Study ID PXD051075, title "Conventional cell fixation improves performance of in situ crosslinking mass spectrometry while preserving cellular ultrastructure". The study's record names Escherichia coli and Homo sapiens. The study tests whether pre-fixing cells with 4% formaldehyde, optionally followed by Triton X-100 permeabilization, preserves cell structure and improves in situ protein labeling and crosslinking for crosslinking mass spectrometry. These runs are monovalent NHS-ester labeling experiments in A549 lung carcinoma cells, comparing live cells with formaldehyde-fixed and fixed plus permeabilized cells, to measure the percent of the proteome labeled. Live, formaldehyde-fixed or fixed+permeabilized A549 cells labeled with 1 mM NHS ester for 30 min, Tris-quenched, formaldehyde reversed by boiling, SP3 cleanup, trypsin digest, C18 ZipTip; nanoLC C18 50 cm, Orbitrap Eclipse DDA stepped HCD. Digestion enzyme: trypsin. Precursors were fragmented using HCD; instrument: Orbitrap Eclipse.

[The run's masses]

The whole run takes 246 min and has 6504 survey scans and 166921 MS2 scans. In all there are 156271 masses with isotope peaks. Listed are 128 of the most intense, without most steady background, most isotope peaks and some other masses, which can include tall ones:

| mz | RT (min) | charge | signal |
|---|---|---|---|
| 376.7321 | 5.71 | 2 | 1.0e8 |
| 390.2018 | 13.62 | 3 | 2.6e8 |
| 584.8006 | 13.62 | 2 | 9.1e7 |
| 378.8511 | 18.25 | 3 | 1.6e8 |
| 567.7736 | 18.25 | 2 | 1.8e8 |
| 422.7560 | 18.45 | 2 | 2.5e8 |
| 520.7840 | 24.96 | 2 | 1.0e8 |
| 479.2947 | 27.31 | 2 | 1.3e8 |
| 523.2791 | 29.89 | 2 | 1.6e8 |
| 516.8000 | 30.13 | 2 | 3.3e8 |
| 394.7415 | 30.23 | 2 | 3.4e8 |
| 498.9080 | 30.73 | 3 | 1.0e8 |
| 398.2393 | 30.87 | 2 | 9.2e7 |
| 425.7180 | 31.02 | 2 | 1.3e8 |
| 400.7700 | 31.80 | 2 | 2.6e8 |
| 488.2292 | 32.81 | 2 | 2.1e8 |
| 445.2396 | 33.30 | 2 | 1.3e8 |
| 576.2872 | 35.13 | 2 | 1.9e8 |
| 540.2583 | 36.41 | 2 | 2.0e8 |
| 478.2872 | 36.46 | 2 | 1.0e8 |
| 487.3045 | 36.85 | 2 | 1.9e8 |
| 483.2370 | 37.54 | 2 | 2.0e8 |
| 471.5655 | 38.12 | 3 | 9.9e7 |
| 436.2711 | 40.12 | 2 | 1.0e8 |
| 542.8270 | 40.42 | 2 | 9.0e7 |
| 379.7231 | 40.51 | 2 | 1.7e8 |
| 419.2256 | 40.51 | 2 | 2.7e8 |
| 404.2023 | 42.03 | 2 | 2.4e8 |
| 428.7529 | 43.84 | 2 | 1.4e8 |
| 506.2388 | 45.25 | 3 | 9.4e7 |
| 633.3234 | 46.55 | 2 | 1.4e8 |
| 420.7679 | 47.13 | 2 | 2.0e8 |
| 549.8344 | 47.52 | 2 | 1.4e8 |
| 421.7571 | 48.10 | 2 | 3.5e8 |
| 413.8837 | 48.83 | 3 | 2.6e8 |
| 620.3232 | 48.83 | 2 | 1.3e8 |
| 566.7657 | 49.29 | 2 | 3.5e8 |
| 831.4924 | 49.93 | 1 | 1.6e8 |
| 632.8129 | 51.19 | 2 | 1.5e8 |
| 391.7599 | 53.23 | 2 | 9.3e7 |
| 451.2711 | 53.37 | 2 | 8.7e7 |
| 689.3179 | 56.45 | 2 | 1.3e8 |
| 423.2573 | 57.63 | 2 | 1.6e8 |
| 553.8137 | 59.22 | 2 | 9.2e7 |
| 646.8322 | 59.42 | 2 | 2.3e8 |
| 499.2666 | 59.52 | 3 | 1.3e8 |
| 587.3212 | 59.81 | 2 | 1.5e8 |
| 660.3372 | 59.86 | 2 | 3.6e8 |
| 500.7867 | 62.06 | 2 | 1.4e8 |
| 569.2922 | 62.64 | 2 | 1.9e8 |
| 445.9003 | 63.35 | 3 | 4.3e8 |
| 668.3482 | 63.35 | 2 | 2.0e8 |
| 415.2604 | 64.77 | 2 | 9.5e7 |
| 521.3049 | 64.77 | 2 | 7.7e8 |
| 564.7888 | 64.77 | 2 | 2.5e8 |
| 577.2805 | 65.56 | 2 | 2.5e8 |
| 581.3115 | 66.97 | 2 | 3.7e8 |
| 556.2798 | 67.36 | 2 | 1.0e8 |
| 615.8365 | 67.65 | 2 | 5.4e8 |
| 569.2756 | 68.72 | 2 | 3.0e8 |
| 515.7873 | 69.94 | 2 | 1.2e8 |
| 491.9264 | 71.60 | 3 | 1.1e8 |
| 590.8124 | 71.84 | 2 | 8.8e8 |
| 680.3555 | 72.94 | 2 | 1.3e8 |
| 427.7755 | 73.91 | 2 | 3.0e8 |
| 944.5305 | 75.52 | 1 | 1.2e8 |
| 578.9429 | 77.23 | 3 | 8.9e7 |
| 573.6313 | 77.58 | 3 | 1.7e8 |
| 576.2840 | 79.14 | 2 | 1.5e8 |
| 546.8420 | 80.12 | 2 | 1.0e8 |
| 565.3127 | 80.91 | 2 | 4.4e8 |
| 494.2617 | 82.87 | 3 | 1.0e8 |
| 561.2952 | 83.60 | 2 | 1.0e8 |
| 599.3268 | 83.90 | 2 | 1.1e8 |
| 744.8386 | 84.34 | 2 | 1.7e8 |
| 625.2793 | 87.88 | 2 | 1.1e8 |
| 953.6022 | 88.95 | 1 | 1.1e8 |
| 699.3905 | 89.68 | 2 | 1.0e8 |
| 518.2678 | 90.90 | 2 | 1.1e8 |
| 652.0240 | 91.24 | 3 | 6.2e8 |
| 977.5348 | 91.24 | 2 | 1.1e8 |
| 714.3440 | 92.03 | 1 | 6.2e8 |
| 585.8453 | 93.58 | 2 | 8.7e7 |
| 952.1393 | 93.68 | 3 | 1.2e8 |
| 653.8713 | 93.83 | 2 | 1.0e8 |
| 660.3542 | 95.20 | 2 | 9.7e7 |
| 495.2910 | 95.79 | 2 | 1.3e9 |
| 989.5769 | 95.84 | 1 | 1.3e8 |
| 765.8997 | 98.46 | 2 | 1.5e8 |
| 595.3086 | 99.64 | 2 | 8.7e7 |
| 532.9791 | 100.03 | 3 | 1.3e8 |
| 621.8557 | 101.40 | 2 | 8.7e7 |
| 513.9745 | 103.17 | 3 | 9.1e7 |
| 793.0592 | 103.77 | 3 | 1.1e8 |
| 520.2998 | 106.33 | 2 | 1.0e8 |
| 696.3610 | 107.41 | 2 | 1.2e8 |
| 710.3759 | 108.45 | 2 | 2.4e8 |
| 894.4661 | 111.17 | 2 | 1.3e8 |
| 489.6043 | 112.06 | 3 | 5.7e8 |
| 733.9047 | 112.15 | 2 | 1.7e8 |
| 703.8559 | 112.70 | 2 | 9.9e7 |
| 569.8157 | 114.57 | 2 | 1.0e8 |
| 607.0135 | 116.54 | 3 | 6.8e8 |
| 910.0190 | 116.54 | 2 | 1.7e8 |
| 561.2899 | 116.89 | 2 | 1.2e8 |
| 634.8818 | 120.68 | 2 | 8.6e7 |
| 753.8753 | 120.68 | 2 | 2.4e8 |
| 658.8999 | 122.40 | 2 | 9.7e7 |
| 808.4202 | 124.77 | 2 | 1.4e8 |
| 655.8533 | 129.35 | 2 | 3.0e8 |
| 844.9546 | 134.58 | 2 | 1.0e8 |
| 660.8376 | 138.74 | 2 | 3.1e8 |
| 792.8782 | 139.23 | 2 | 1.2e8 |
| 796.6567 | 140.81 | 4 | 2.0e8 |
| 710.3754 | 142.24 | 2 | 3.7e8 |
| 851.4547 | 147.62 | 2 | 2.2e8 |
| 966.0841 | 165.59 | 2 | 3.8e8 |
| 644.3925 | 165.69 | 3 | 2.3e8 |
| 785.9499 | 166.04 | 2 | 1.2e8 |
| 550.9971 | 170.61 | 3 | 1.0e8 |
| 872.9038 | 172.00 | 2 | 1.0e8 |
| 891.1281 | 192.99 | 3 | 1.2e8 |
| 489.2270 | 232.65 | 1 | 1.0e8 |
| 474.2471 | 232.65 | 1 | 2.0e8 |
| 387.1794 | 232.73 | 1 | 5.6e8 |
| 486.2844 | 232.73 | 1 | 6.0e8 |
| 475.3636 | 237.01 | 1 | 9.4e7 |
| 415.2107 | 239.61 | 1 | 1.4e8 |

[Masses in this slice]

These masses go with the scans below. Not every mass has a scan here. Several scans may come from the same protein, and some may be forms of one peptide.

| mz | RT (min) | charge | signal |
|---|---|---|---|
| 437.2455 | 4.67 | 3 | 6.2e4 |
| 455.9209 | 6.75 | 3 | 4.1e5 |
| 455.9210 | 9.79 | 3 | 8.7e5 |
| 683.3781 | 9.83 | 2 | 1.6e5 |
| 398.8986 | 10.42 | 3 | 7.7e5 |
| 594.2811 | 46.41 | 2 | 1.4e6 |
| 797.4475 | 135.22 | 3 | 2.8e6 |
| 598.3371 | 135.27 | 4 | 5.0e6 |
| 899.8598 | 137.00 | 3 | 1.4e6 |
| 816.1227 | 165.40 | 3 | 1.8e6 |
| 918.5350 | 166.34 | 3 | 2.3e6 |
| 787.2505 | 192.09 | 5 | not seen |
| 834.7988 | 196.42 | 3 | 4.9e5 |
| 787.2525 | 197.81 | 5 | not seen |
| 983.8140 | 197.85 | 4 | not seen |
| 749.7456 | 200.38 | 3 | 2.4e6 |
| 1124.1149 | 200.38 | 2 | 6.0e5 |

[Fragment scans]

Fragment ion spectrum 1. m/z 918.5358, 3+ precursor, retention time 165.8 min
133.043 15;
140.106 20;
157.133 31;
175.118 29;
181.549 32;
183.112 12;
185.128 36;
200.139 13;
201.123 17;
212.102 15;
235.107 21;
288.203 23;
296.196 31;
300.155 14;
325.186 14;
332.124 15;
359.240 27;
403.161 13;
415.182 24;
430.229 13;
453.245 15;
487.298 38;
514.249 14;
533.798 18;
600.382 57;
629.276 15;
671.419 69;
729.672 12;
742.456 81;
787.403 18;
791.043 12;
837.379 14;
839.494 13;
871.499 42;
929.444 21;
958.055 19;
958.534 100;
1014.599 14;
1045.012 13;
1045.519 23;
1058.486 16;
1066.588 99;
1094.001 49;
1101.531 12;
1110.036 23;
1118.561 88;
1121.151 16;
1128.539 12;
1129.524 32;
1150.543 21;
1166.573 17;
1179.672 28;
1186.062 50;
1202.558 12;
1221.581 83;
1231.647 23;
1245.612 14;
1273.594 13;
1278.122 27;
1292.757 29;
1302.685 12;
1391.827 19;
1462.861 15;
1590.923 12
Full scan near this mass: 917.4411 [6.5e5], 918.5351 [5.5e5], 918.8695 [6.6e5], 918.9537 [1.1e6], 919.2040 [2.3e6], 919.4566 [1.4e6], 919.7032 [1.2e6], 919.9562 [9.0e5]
Peptide call: VTIAQGGVLPNIQAVLLPK(prop)K(prop)TESHK
Conf.: very low
Other possibilities: -
Protein: Histone H2A type 2-B (H2AC21, Q8IUE6) (or a close relative), if the peptide is right
Explained peaks: y8 1066.588; y8++ 533.798; y9 1179.672; y10 1292.757; y11 1391.827; y12 1462.861; y13 1590.923; y16++ 958.055; y17++ 1014.599; y20++ 1121.151; b2 201.123; b9 839.494; b2-H2O 183.112; b3-H2O 296.196

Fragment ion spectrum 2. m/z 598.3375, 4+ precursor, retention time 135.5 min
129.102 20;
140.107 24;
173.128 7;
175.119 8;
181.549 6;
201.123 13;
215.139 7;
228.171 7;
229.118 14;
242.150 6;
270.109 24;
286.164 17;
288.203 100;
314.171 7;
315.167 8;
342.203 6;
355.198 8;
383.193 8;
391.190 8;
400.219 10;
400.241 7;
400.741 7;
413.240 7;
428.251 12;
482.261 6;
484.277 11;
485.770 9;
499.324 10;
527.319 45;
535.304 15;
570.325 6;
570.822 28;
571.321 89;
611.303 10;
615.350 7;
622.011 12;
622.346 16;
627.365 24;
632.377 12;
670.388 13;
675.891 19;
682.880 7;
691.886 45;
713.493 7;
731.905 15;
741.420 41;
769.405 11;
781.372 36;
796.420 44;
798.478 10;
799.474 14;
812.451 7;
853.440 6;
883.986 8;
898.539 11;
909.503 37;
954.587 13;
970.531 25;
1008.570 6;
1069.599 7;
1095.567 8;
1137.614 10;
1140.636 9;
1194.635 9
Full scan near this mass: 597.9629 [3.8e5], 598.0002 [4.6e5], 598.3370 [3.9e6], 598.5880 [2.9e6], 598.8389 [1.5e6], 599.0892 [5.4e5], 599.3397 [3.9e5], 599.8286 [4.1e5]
Peptide call: AKDIVPGDIVEIAVGDKVPADIR
Conf.: very high
Other possibilities: -
Protein: Sarcoplasmic/endoplasmic reticulum calcium ATPase 2 (ATP2A2, P16615)
Explained peaks: y1 175.119; y2 288.203; y5 571.321; y5++ 286.164; y6 670.388; y7 798.478; y9 970.531; y9++ 485.770; y10 1069.599; y10++ 535.304; y11 1140.636; y11++ 570.822; y12++ 627.365; y13++ 691.886; y14++ 741.420; y17++ 883.986; y18+++ 622.011; b3 315.167; b4 428.251; b5 527.319; b8 796.420; b9 909.503; b10 1008.570; b11 1137.614; y13-H2O++ 682.880; a5 499.324; internal DI-CO 201.123; internal KV 228.171; internal DI 229.118; internal PGD 270.109; internal EIA 314.171; internal IVE 342.203; internal PGDI 383.193; internal VGDK 400.219; internal VEIA 413.240; internal PGDIV 482.261; internal PGDIVE 611.303; y18+++ M+1 622.346

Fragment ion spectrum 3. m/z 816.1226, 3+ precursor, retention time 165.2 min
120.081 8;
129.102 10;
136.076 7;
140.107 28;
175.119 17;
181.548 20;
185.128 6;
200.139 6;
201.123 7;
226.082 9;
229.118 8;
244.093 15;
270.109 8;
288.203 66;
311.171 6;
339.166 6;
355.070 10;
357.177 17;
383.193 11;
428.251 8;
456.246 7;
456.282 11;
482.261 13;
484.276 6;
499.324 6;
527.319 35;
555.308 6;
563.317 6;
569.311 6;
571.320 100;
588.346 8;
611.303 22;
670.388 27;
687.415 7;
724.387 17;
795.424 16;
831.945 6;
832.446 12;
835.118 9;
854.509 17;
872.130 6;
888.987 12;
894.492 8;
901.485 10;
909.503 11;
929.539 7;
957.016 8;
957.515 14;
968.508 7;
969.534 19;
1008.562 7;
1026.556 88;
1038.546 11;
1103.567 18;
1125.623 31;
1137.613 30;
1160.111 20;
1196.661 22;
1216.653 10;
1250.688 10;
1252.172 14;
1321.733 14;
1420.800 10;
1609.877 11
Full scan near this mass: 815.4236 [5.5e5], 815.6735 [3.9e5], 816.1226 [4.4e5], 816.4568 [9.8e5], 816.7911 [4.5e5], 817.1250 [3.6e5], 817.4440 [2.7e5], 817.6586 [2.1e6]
Relative to scan 2, the neutral mass is about 56.03 Da heavier. Recurring here: scan 2's b5, b9, b10, b11, y1, y2, y5 and y6. Moved by the same mass, divided by the ion's charge: scan 2's y7 to 854.509, y9 to 1026.556, y10 to 1125.623, y10++ to 563.317, y11 to 1196.661.
Peptide call: AKDIVPGDIVEIAVGDK(prop)VPADIR
Conf.: high
Other possibilities: -
Protein: Sarcoplasmic/endoplasmic reticulum calcium ATPase 2 (ATP2A2, P16615)
Explained peaks: y1 175.119; y2 288.203; y5 571.320; y6 670.388; y7 854.509; y8 969.534; y9 1026.556; y10 1125.623; y10++ 563.317; y11 1196.661; b2 200.139; b4 428.251; b5 527.319; b9 909.503; b10 1008.562; b11 1137.613; b11++ 569.311; b12 1250.688; b13 1321.733; b14 1420.800; b17++ 888.987; a5 499.324; internal IA 185.128; internal DI-CO 201.123; internal DI 229.118; internal PGD 270.109; internal GDK(prop) 357.177; internal PGDI 383.193; internal VGDK(prop) 456.246; internal KDIV 456.282; internal PGDIV 482.261; internal PGDIVE 611.303

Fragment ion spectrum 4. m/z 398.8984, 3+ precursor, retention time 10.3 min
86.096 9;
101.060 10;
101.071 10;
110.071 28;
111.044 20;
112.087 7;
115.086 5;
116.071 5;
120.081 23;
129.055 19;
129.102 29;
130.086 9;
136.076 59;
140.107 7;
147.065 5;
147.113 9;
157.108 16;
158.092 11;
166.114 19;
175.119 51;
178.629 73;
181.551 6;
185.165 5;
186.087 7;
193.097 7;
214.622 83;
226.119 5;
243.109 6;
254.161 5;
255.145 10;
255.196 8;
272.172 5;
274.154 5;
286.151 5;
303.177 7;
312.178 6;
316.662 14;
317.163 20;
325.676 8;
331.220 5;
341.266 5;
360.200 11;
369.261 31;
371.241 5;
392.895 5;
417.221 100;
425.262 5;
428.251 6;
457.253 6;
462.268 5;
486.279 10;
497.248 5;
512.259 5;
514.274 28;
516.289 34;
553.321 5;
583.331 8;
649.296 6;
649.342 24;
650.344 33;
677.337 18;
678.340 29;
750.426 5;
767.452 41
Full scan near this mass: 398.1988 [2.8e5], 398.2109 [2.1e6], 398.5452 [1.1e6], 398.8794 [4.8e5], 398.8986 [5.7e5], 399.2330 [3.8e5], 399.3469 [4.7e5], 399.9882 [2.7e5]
Peptide call: RRDALTGHLR
Conf.: moderate
Other possibilities: -
Protein: DNA-binding protein Ikaros (IKZF1, Q13422) (or a close relative), if the peptide is right
Explained peaks: y1 175.119; y3 425.262; y5 583.331; y7 767.452; b2++ 157.108; b3++ 214.622; y1-NH3 158.092; y7-NH3 750.426; parent-H2O+++ 392.895; imm. L/I 86.096; imm. H 110.071; imm. R-NH3 112.087

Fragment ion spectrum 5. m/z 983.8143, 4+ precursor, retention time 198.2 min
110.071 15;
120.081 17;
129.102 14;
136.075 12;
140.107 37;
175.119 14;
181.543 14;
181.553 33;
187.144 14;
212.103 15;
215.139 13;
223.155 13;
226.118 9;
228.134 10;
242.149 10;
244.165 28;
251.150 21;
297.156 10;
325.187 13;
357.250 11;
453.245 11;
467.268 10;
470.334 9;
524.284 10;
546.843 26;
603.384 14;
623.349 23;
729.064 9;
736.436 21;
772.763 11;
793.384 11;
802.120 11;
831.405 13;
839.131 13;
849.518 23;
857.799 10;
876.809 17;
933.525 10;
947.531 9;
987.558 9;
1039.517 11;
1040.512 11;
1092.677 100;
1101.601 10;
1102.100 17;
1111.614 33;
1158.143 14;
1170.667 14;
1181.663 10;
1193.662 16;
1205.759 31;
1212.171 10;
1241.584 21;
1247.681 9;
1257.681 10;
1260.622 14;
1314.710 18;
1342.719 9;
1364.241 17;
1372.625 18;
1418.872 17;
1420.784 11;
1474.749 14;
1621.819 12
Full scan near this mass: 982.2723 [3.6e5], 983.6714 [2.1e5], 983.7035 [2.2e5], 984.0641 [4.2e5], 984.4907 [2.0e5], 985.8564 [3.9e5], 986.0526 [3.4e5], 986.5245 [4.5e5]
Peptide call: HLQLAVRN(deam)DEELNKLLGGVTIAQGGVLPNIQAVLLPK
Conf.: moderate
Other possibilities: HLQLAVRNDEELN(deam)KLLGGVTIAQGGVLPNIQAVLLPK, very low
Same sequence; the site is what is uncertain.
Protein: Histone H2A type 2-B (H2AC21, Q8IUE6)
Explained peaks (best match): y2 244.165; y3 357.250; y4 470.334; y10 1092.677; y10++ 546.843; y11 1205.759; y11++ 603.384; y14 1418.872; b2 251.150; b8 933.525; b8++ 467.268; b20++ 1101.601; b21++ 1158.143; b22++ 1193.662; b23++ 1257.681; b24+++ 857.799; b25++ 1314.710; b25+++ 876.809; b26++ 1364.241; b27++ 1420.784; b27+++ 947.531; y1-H2O 129.102; a2 223.155; internal TI-CO 187.144; internal PN 212.103; internal TI 215.139; internal LN 228.134; internal LQ 242.149; internal LPN 325.187; internal PNIQ 453.245; internal PNIQA 524.284; internal PNIQAV 623.349; imm. H 110.071; b20++ M+1 1102.100

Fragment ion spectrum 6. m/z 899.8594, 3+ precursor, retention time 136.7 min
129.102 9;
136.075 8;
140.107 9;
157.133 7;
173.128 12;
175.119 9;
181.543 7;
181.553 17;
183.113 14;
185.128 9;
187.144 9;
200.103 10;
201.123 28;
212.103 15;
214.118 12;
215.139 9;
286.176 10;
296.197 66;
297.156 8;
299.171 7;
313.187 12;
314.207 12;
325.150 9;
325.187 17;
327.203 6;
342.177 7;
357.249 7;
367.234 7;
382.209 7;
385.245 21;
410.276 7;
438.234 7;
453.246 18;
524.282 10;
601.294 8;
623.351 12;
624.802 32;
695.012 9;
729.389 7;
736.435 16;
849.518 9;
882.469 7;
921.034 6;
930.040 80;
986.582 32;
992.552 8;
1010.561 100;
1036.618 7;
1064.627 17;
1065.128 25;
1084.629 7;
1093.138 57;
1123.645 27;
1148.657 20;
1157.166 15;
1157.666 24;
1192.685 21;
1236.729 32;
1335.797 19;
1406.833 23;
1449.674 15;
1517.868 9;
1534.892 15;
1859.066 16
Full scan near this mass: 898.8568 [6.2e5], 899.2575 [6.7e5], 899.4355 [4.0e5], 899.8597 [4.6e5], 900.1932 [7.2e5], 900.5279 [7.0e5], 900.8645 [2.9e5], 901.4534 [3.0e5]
Peptide call: VTIAQGGVLPNIQAVLLPK(prop)KTESHK
Conf.: moderate
Other possibilities: VTIAQGGVLPNIQAVLLPKK(prop)TESHK, very low
Same sequence; the site is what is uncertain.
Protein: Histone H2A type 2-B (H2AC21, Q8IUE6) (or a close relative)
Explained peaks (best match): y5 601.294; y6 729.389; y8 1010.561; y9 1123.645; y10 1236.729; y11 1335.797; y12 1406.833; y13 1534.892; y16 1859.066; y16++ 930.040; y17++ 986.582; y19++ 1064.627; y20++ 1093.138; y21++ 1157.166; y22++ 1192.685; b2 201.123; b3 314.207; b4 385.245; y1-H2O 129.102; y8-H2O 992.552; y13-NH3 1517.868; y16-H2O++ 921.034; y20-NH3++ 1084.629; y21-NH3++ 1148.657; b2-H2O 183.113; b3-H2O 296.197; b4-H2O 367.234; a2 173.128; a4 357.249; internal IA-CO 157.133; internal IA 185.128; internal TI-CO 187.144; internal AQ 200.103; internal PN 212.103; internal GGV 214.118; internal TI 215.139; internal TIA 286.176; internal QAV 299.171; internal IAQ 313.187; internal LPN 325.187; internal GGVL 327.203; internal QGGV 342.177; internal PK(prop)K 410.276; internal PNIQ 453.246; internal PNIQA 524.282; internal PNIQAV 623.351; y19++ M+1 1065.128; y21++ M+1 1157.666

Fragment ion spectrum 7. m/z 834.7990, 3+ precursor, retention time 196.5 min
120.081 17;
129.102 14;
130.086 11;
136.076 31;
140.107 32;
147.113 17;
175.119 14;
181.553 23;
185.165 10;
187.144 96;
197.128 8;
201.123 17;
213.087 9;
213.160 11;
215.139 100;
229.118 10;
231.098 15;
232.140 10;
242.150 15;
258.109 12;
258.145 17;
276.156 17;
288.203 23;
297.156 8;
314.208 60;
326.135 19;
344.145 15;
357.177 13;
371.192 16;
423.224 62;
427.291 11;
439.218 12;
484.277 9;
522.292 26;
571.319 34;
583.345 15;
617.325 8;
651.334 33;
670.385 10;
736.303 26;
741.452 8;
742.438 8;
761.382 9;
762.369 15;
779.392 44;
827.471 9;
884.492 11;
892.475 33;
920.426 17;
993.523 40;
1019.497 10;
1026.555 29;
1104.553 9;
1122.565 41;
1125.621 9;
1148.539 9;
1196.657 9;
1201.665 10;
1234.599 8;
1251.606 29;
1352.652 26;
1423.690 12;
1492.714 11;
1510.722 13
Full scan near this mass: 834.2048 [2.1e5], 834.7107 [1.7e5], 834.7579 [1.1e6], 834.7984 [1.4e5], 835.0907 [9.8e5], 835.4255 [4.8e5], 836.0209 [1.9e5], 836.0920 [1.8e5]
Peptide call: AK(prop)DIVPGDIVEIAVGDK(prop)VPADIR
Conf.: low
Other possibilities: -
Protein: Sarcoplasmic/endoplasmic reticulum calcium ATPase 2 (ATP2A2, P16615), if the peptide is right
Explained peaks: y1 175.119; y2 288.203; y5 571.319; y6 670.385; y9 1026.555; y10 1125.621; y11 1196.657; b3 371.192; b4 484.277; b5 583.345

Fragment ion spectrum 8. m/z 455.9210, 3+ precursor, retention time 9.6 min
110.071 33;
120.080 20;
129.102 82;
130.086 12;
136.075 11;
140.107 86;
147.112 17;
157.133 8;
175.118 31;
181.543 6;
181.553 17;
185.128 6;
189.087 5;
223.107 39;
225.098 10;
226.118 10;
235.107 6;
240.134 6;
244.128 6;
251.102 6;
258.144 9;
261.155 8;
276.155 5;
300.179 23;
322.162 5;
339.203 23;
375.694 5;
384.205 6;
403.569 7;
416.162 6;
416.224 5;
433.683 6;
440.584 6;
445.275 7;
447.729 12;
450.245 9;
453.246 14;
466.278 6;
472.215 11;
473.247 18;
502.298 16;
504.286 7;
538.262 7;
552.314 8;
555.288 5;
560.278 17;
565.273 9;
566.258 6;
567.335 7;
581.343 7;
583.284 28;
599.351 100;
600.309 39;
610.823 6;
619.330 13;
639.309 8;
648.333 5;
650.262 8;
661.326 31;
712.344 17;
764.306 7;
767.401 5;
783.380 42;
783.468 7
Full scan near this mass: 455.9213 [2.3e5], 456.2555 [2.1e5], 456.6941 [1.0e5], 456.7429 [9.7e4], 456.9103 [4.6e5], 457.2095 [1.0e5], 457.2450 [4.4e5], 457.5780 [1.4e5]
Peptide call: KTESHK(prop)PGK(prop)NK
Conf.: high
Other possibilities: -
Protein: Histone H2A type 2-B (H2AC21, Q8IUE6)
Explained peaks: y1 147.112; y2 261.155; y3 445.275; y4 502.298; y5 599.351; y5++ 300.179; y6 783.468; y8++ 504.286; y10++ 619.330; b5 583.284; b6 767.401; b6++ 384.205; y1-H2O 129.102; y1-NH3 130.086; y2-NH3 244.128; b5-H2O 565.273; b5-NH3 566.258; b6-NH3++ 375.694; a5 555.288; parent-NH3+++ 450.245; internal K(prop)PG 339.203; internal PGK(prop)N 453.246; internal ESHK(prop) 538.262; imm. H 110.071

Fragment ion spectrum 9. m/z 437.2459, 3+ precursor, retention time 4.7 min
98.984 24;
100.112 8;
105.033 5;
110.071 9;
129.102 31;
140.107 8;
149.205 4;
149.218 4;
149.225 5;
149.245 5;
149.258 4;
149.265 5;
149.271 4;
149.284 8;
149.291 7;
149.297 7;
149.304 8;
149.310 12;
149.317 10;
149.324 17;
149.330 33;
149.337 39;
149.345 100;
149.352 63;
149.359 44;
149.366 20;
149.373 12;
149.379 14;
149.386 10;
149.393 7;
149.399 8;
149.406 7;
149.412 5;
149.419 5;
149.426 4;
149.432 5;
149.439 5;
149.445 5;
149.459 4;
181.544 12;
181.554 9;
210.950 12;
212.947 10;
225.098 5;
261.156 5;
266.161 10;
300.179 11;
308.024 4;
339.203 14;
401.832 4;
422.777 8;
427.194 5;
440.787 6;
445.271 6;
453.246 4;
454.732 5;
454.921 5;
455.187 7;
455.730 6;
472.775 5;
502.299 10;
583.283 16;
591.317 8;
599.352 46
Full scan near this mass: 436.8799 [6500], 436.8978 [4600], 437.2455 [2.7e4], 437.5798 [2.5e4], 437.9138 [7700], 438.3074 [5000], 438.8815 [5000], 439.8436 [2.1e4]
Peptide call: KTESHKPGK(prop)NK
Conf.: very low
Other possibilities: -
Protein: Histone H2A type 2-B (H2AC21, Q8IUE6), if the peptide is right
Explained peaks: y2 261.156; y4 502.299; y5 599.352; y5++ 300.179; y10++ 591.317; b5 583.283; y1-H2O 129.102; imm. H 110.071

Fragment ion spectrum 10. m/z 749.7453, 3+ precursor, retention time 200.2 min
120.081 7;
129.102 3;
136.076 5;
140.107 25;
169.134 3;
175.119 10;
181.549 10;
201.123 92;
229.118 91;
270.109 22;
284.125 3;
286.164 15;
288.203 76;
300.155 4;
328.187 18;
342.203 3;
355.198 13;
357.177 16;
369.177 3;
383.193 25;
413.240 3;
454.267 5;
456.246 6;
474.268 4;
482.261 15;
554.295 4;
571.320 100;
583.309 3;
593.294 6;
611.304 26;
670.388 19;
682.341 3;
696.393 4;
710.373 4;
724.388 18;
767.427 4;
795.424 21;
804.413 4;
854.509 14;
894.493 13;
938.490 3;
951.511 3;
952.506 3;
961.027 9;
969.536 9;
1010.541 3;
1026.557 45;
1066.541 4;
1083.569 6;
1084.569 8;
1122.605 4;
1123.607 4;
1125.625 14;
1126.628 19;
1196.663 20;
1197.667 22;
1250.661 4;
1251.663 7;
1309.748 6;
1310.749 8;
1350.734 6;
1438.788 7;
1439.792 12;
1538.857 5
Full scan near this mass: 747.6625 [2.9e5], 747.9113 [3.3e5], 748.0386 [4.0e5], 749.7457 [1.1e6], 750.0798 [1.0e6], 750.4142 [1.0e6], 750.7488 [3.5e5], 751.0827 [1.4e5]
Compared with scan 3, this peptide measures about 199.13 Da lighter. Recurring here: that scan's y2, y5, y6, y7, y8, y9, y10 and y11. Shifted by that mass: scan 3's b4 to 229.118 (b2 here), b5 to 328.187 (b3 here), b9 to 710.373 (b7 here), b11 to 938.490 (b9 here), b13 to 1122.605 (b11 here).
Peptide call: DIVPGDIVEIAVGDK(prop)VPADIR
Conf.: high
Other possibilities: -
Protein: Sarcoplasmic/endoplasmic reticulum calcium ATPase 2 (ATP2A2, P16615)
Explained peaks: y1 175.119; y2 288.203; y4 474.268; y5 571.320; y5++ 286.164; y6 670.388; y7 854.509; y8 969.536; y9 1026.557; y10 1125.625; y11 1196.663; y12 1309.748; y13 1438.788; b2 229.118; b3 328.187; b5 482.261; b7 710.373; b9 938.490; b11 1122.605; y5-NH3 554.295; y8-NH3 952.506; a2 201.123; a5 454.267; internal PGD 270.109; internal PAD 284.125; internal DK(prop) 300.155; internal IVE 342.203; internal GDK(prop) 357.177; internal VPGD 369.177; internal PGDI 383.193; internal VEIA 413.240; internal VGDK(prop) 456.246; internal PGDIVE 611.304; b11 M+1 1123.607; y10 M+1 1126.628; y11 M+1 1197.667; y12 M+1 1310.749; y13 M+1 1439.792

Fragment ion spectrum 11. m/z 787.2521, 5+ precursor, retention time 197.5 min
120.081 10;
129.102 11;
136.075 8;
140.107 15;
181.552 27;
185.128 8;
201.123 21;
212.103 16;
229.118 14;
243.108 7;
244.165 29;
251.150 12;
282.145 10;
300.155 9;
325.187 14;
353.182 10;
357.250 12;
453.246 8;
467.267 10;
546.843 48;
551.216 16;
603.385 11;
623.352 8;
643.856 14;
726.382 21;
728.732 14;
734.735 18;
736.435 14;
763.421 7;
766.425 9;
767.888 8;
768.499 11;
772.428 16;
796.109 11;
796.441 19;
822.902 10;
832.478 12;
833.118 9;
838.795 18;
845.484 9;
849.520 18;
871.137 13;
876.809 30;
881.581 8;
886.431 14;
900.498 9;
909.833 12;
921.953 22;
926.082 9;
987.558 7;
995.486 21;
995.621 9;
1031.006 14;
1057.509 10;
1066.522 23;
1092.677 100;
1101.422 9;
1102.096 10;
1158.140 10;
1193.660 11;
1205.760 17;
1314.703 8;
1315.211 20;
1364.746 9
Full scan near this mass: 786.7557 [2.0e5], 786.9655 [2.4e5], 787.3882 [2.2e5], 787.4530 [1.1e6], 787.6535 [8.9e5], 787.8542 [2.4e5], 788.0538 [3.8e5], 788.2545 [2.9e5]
Peptide call: HLQLAVRN(deam)DEELNKLLGGVTIAQGGVLPNIQAVLLPK
Conf.: very low
Other possibilities: HLQLAVRNDEELN(deam)KLLGGVTIAQGGVLPNIQAVLLPK, very low
Same sequence; the site is what is uncertain.
Protein: Histone H2A type 2-B (H2AC21, Q8IUE6), if the peptide is right
Explained peaks (best match): y2 244.165; y3 357.250; y7 768.499; y8 881.581; y9 995.621; y10 1092.677; y10++ 546.843; y11 1205.760; y11++ 603.385; b2 251.150; b8++ 467.267; b20+++ 734.735; b21++ 1158.140; b21+++ 772.428; b22++ 1193.660; b22+++ 796.109; b23+++ 838.795; b25++ 1314.703; b25+++ 876.809; b26+++ 909.833; y1-H2O 129.102; internal LA 185.128; internal VT 201.123; internal PN 212.103; internal QGG 243.108; internal LPN 325.187; internal PNIQ 453.246; internal PNIQAV 623.352; b22+++ M+1 796.441; b25++ M+1 1315.211

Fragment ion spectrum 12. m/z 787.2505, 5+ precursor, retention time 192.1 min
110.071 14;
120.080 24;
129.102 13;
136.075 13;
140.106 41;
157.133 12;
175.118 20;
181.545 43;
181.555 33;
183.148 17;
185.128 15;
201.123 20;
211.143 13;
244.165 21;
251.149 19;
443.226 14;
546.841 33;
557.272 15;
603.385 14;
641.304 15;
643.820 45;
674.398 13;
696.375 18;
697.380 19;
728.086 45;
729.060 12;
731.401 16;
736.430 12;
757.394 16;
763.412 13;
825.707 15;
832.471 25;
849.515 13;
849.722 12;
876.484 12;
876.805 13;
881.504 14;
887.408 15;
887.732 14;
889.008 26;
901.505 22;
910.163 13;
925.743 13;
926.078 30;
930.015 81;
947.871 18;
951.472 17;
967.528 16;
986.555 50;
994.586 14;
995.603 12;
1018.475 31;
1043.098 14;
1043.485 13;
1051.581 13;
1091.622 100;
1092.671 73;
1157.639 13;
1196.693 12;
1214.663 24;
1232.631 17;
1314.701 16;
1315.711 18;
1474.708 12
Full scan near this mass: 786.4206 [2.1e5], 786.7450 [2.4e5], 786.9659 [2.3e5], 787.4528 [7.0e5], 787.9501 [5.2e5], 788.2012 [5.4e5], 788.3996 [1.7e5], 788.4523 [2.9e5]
Peptide call: unidentified

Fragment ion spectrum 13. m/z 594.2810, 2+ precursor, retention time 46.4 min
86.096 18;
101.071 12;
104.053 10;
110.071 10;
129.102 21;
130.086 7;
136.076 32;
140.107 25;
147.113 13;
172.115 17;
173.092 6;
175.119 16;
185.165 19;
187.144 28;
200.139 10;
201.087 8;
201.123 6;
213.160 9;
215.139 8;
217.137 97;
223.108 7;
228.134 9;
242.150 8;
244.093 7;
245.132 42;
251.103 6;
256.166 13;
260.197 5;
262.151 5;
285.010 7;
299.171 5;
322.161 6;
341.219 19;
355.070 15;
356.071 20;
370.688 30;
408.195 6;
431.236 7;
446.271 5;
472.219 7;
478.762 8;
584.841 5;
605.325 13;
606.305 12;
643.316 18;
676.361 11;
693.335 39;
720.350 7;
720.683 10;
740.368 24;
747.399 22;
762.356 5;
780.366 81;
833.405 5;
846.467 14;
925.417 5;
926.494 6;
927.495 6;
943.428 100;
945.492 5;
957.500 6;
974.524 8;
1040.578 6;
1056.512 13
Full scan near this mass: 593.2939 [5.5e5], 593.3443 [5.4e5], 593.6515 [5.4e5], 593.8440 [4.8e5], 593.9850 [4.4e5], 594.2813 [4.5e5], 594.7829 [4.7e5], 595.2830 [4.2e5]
Peptide call: MLYSSC(cam)K(prop)SR
Conf.: high
Other possibilities: -
Protein: Twinfilin-2 (TWF2, Q6IBS0) (or a close relative)
Explained peaks: y1 175.119; y2 262.151; y3 446.271; y4 606.305; y5 693.335; y6 780.366; y7 943.428; y7++ 472.219; y8 1056.512; b2 245.132; b3 408.195; y6-H2O 762.356; y7-H2O 925.417; a2 217.137; internal YS-CO 223.108; internal YS 251.103; imm. L/I 86.096; imm. M 104.053; imm. Y 136.076

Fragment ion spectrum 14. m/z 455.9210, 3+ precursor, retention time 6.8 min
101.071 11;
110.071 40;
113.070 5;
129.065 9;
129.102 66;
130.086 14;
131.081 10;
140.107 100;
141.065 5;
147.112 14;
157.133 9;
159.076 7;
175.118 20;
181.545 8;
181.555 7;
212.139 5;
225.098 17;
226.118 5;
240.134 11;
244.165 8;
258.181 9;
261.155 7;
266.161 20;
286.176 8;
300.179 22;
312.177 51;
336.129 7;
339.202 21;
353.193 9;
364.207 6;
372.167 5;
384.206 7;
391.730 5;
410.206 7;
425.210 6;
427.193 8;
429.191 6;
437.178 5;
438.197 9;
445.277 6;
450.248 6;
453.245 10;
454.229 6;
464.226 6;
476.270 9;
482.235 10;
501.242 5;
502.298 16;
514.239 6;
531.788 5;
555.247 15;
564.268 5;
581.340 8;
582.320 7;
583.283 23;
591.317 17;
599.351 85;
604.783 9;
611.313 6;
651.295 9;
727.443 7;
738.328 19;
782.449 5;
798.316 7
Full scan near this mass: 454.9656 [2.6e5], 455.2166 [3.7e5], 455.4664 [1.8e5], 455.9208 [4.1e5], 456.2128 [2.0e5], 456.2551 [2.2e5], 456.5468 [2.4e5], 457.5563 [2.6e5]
Same precursor as scan 8, but 3 min earlier. A modification may sit on another residue here, which would move the fragments between the two sites. The peaks in common include scan 8's b6++, y1, y2, y3, y4, y5 and y5++.
Peptide call: K(prop)TESHKPGK(prop)NK
Conf.: high
Other possibilities: (prop)-KTESHKPGK(prop)NK, very low
Same sequence; the site is what is uncertain.
Protein: Histone H2A type 2-B (H2AC21, Q8IUE6)
Explained peaks (best match): y1 147.112; y2 261.155; y2++ 131.081; y3 445.277; y4 502.298; y5 599.351; y5++ 300.179; y6 727.443; y8++ 476.270; y10++ 591.317; b2 286.176; b6++ 384.206; y1-H2O 129.102; y1-NH3 130.086; y5-NH3 582.320; y9-H2O++ 531.788; a1 157.133; a2 258.181; parent-NH3+++ 450.248; internal PGK(prop) 339.202; internal SHK 353.193; internal PGK(prop)N 453.245; internal ESHK 482.235; imm. H 110.071

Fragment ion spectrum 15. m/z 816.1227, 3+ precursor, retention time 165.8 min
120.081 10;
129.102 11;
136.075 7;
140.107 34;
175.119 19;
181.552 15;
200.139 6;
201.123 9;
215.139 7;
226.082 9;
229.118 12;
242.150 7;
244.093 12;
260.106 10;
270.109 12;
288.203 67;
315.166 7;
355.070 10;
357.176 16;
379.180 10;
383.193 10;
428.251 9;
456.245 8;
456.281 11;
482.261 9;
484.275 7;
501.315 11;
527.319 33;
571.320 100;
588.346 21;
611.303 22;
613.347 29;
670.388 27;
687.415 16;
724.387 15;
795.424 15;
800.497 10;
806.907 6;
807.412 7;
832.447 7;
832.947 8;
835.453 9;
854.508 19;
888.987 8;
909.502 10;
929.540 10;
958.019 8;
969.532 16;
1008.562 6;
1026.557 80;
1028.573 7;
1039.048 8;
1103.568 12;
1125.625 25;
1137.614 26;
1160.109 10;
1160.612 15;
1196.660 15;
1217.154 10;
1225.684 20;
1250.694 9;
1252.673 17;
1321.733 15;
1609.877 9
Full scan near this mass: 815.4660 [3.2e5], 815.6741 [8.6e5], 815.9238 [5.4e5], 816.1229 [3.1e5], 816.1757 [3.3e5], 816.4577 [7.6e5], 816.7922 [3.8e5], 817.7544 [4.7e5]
Same precursor as scan 3. The peaks in common include scan 3's y2, y5, y6, y7, y8, y9, y10 and y11.
Peptide call: AKDIVPGDIVEIAVGDK(prop)VPADIR
Conf.: high
Other possibilities: -
Protein: Sarcoplasmic/endoplasmic reticulum calcium ATPase 2 (ATP2A2, P16615)
Explained peaks: y1 175.119; y2 288.203; y5 571.320; y6 670.388; y7 854.508; y8 969.532; y9 1026.557; y10 1125.625; y11 1196.660; b2 200.139; b3 315.166; b4 428.251; b5 527.319; b9 909.502; b10 1008.562; b11 1137.614; b12 1250.694; b13 1321.733; b17++ 888.987; internal DI-CO 201.123; internal DI 229.118; internal PGD 270.109; internal GDK(prop) 357.176; internal PGDI 383.193; internal VGDK(prop) 456.245; internal KDIV 456.281; internal PGDIV 482.261; internal PGDIVE 611.303

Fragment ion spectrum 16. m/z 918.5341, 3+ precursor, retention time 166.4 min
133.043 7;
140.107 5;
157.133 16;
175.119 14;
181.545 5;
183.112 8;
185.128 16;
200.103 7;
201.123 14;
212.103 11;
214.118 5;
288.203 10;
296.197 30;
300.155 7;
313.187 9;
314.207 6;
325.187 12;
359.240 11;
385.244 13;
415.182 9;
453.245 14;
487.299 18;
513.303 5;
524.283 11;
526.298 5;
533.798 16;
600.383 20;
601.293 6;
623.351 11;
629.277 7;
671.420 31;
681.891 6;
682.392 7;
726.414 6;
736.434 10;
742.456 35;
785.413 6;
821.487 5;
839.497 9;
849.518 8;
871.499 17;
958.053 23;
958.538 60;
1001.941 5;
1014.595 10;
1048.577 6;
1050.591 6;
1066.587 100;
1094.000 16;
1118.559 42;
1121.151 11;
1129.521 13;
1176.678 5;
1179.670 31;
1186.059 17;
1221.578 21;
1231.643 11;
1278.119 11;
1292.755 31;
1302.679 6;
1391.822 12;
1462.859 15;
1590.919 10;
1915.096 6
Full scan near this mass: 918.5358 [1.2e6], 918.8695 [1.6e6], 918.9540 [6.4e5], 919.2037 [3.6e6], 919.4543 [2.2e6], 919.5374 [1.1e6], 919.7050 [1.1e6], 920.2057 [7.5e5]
Peptide call: VTIAQGGVLPNIQAVLLPK(prop)K(prop)TESHK
Conf.: high
Other possibilities: -
Protein: Histone H2A type 2-B (H2AC21, Q8IUE6) (or a close relative)
Explained peaks: y5 601.293; y6 785.413; y8 1066.587; y8++ 533.798; y9 1179.670; y10 1292.755; y11 1391.822; y12 1462.859; y13 1590.919; y16 1915.096; y16++ 958.053; y17++ 1014.595; y20++ 1121.151; b2 201.123; b3 314.207; b4 385.244; b5 513.303; b8 726.414; b9 839.497; b11 1050.591; y8-H2O 1048.577; b2-H2O 183.112; b3-H2O 296.197; b9-H2O 821.487; internal IA-CO 157.133; internal IA 185.128; internal AQ 200.103; internal PN 212.103; internal GGV 214.118; internal IAQ 313.187; internal LPN 325.187; internal PNIQ 453.245; internal PNIQA 524.283; internal PNIQAV 623.351

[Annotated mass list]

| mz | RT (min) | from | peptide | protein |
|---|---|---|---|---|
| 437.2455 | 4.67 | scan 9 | KTESHKPGK(prop)NK (only a guess) | H2AC21, if the peptide is right |
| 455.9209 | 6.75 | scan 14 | K(prop)TESHKPGK(prop)NK (site uncertain) | H2AC21 |
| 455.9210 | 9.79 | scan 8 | KTESHK(prop)PGK(prop)NK | H2AC21 |
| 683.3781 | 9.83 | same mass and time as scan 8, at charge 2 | KTESHK(prop)PGK(prop)NK | H2AC21 |
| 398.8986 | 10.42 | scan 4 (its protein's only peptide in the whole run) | RRDALTGHLR (uncertain) | IKZF1 (or a close relative), if the peptide is right (rests on one peptide) |
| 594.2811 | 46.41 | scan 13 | MLYSSC(cam)K(prop)SR | TWF2 (or a close relative) |
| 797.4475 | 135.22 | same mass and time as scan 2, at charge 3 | AKDIVPGDIVEIAVGDKVPADIR | ATP2A2 |
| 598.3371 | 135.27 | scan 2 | AKDIVPGDIVEIAVGDKVPADIR | ATP2A2 |
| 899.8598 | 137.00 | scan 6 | VTIAQGGVLPNIQAVLLPK(prop)KTESHK (site uncertain) | H2AC21 (or a close relative) |
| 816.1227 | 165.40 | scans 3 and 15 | AKDIVPGDIVEIAVGDK(prop)VPADIR | ATP2A2 |
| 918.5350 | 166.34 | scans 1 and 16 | VTIAQGGVLPNIQAVLLPK(prop)K(prop)TESHK | H2AC21 (or a close relative) |
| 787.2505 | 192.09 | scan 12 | unlabelled | - |
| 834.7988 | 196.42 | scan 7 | AK(prop)DIVPGDIVEIAVGDK(prop)VPADIR (only a guess) | ATP2A2, if the peptide is right |
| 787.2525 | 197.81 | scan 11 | HLQLAVRN(deam)DEELNKLLGGVTIAQGGVLPNIQAVLLPK (only a guess) | H2AC21, if the peptide is right |
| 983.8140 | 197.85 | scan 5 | HLQLAVRN(deam)DEELNKLLGGVTIAQGGVLPNIQAVLLPK (site uncertain) | H2AC21 |
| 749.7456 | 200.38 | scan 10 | DIVPGDIVEIAVGDK(prop)VPADIR | ATP2A2 |
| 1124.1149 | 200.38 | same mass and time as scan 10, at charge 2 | DIVPGDIVEIAVGDK(prop)VPADIR | ATP2A2 |

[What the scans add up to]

- Scans 2, 3, 10 and 15: 2 peptides of Sarcoplasmic/endoplasmic reticulum calcium ATPase 2 (ATP2A2, P16615). These scans cover residues 142-164 of its 1042 residues. Scan 7 may belong here too.
- Scans 5, 6, 8, 14 and 16: 3 peptides of Histone H2A type 2-B (H2AC21, Q8IUE6). These scans cover residues 83-130 of its 130 residues. 1 of the peptides could also come from a close relative. Scans 1, 9 and 11 may belong here too.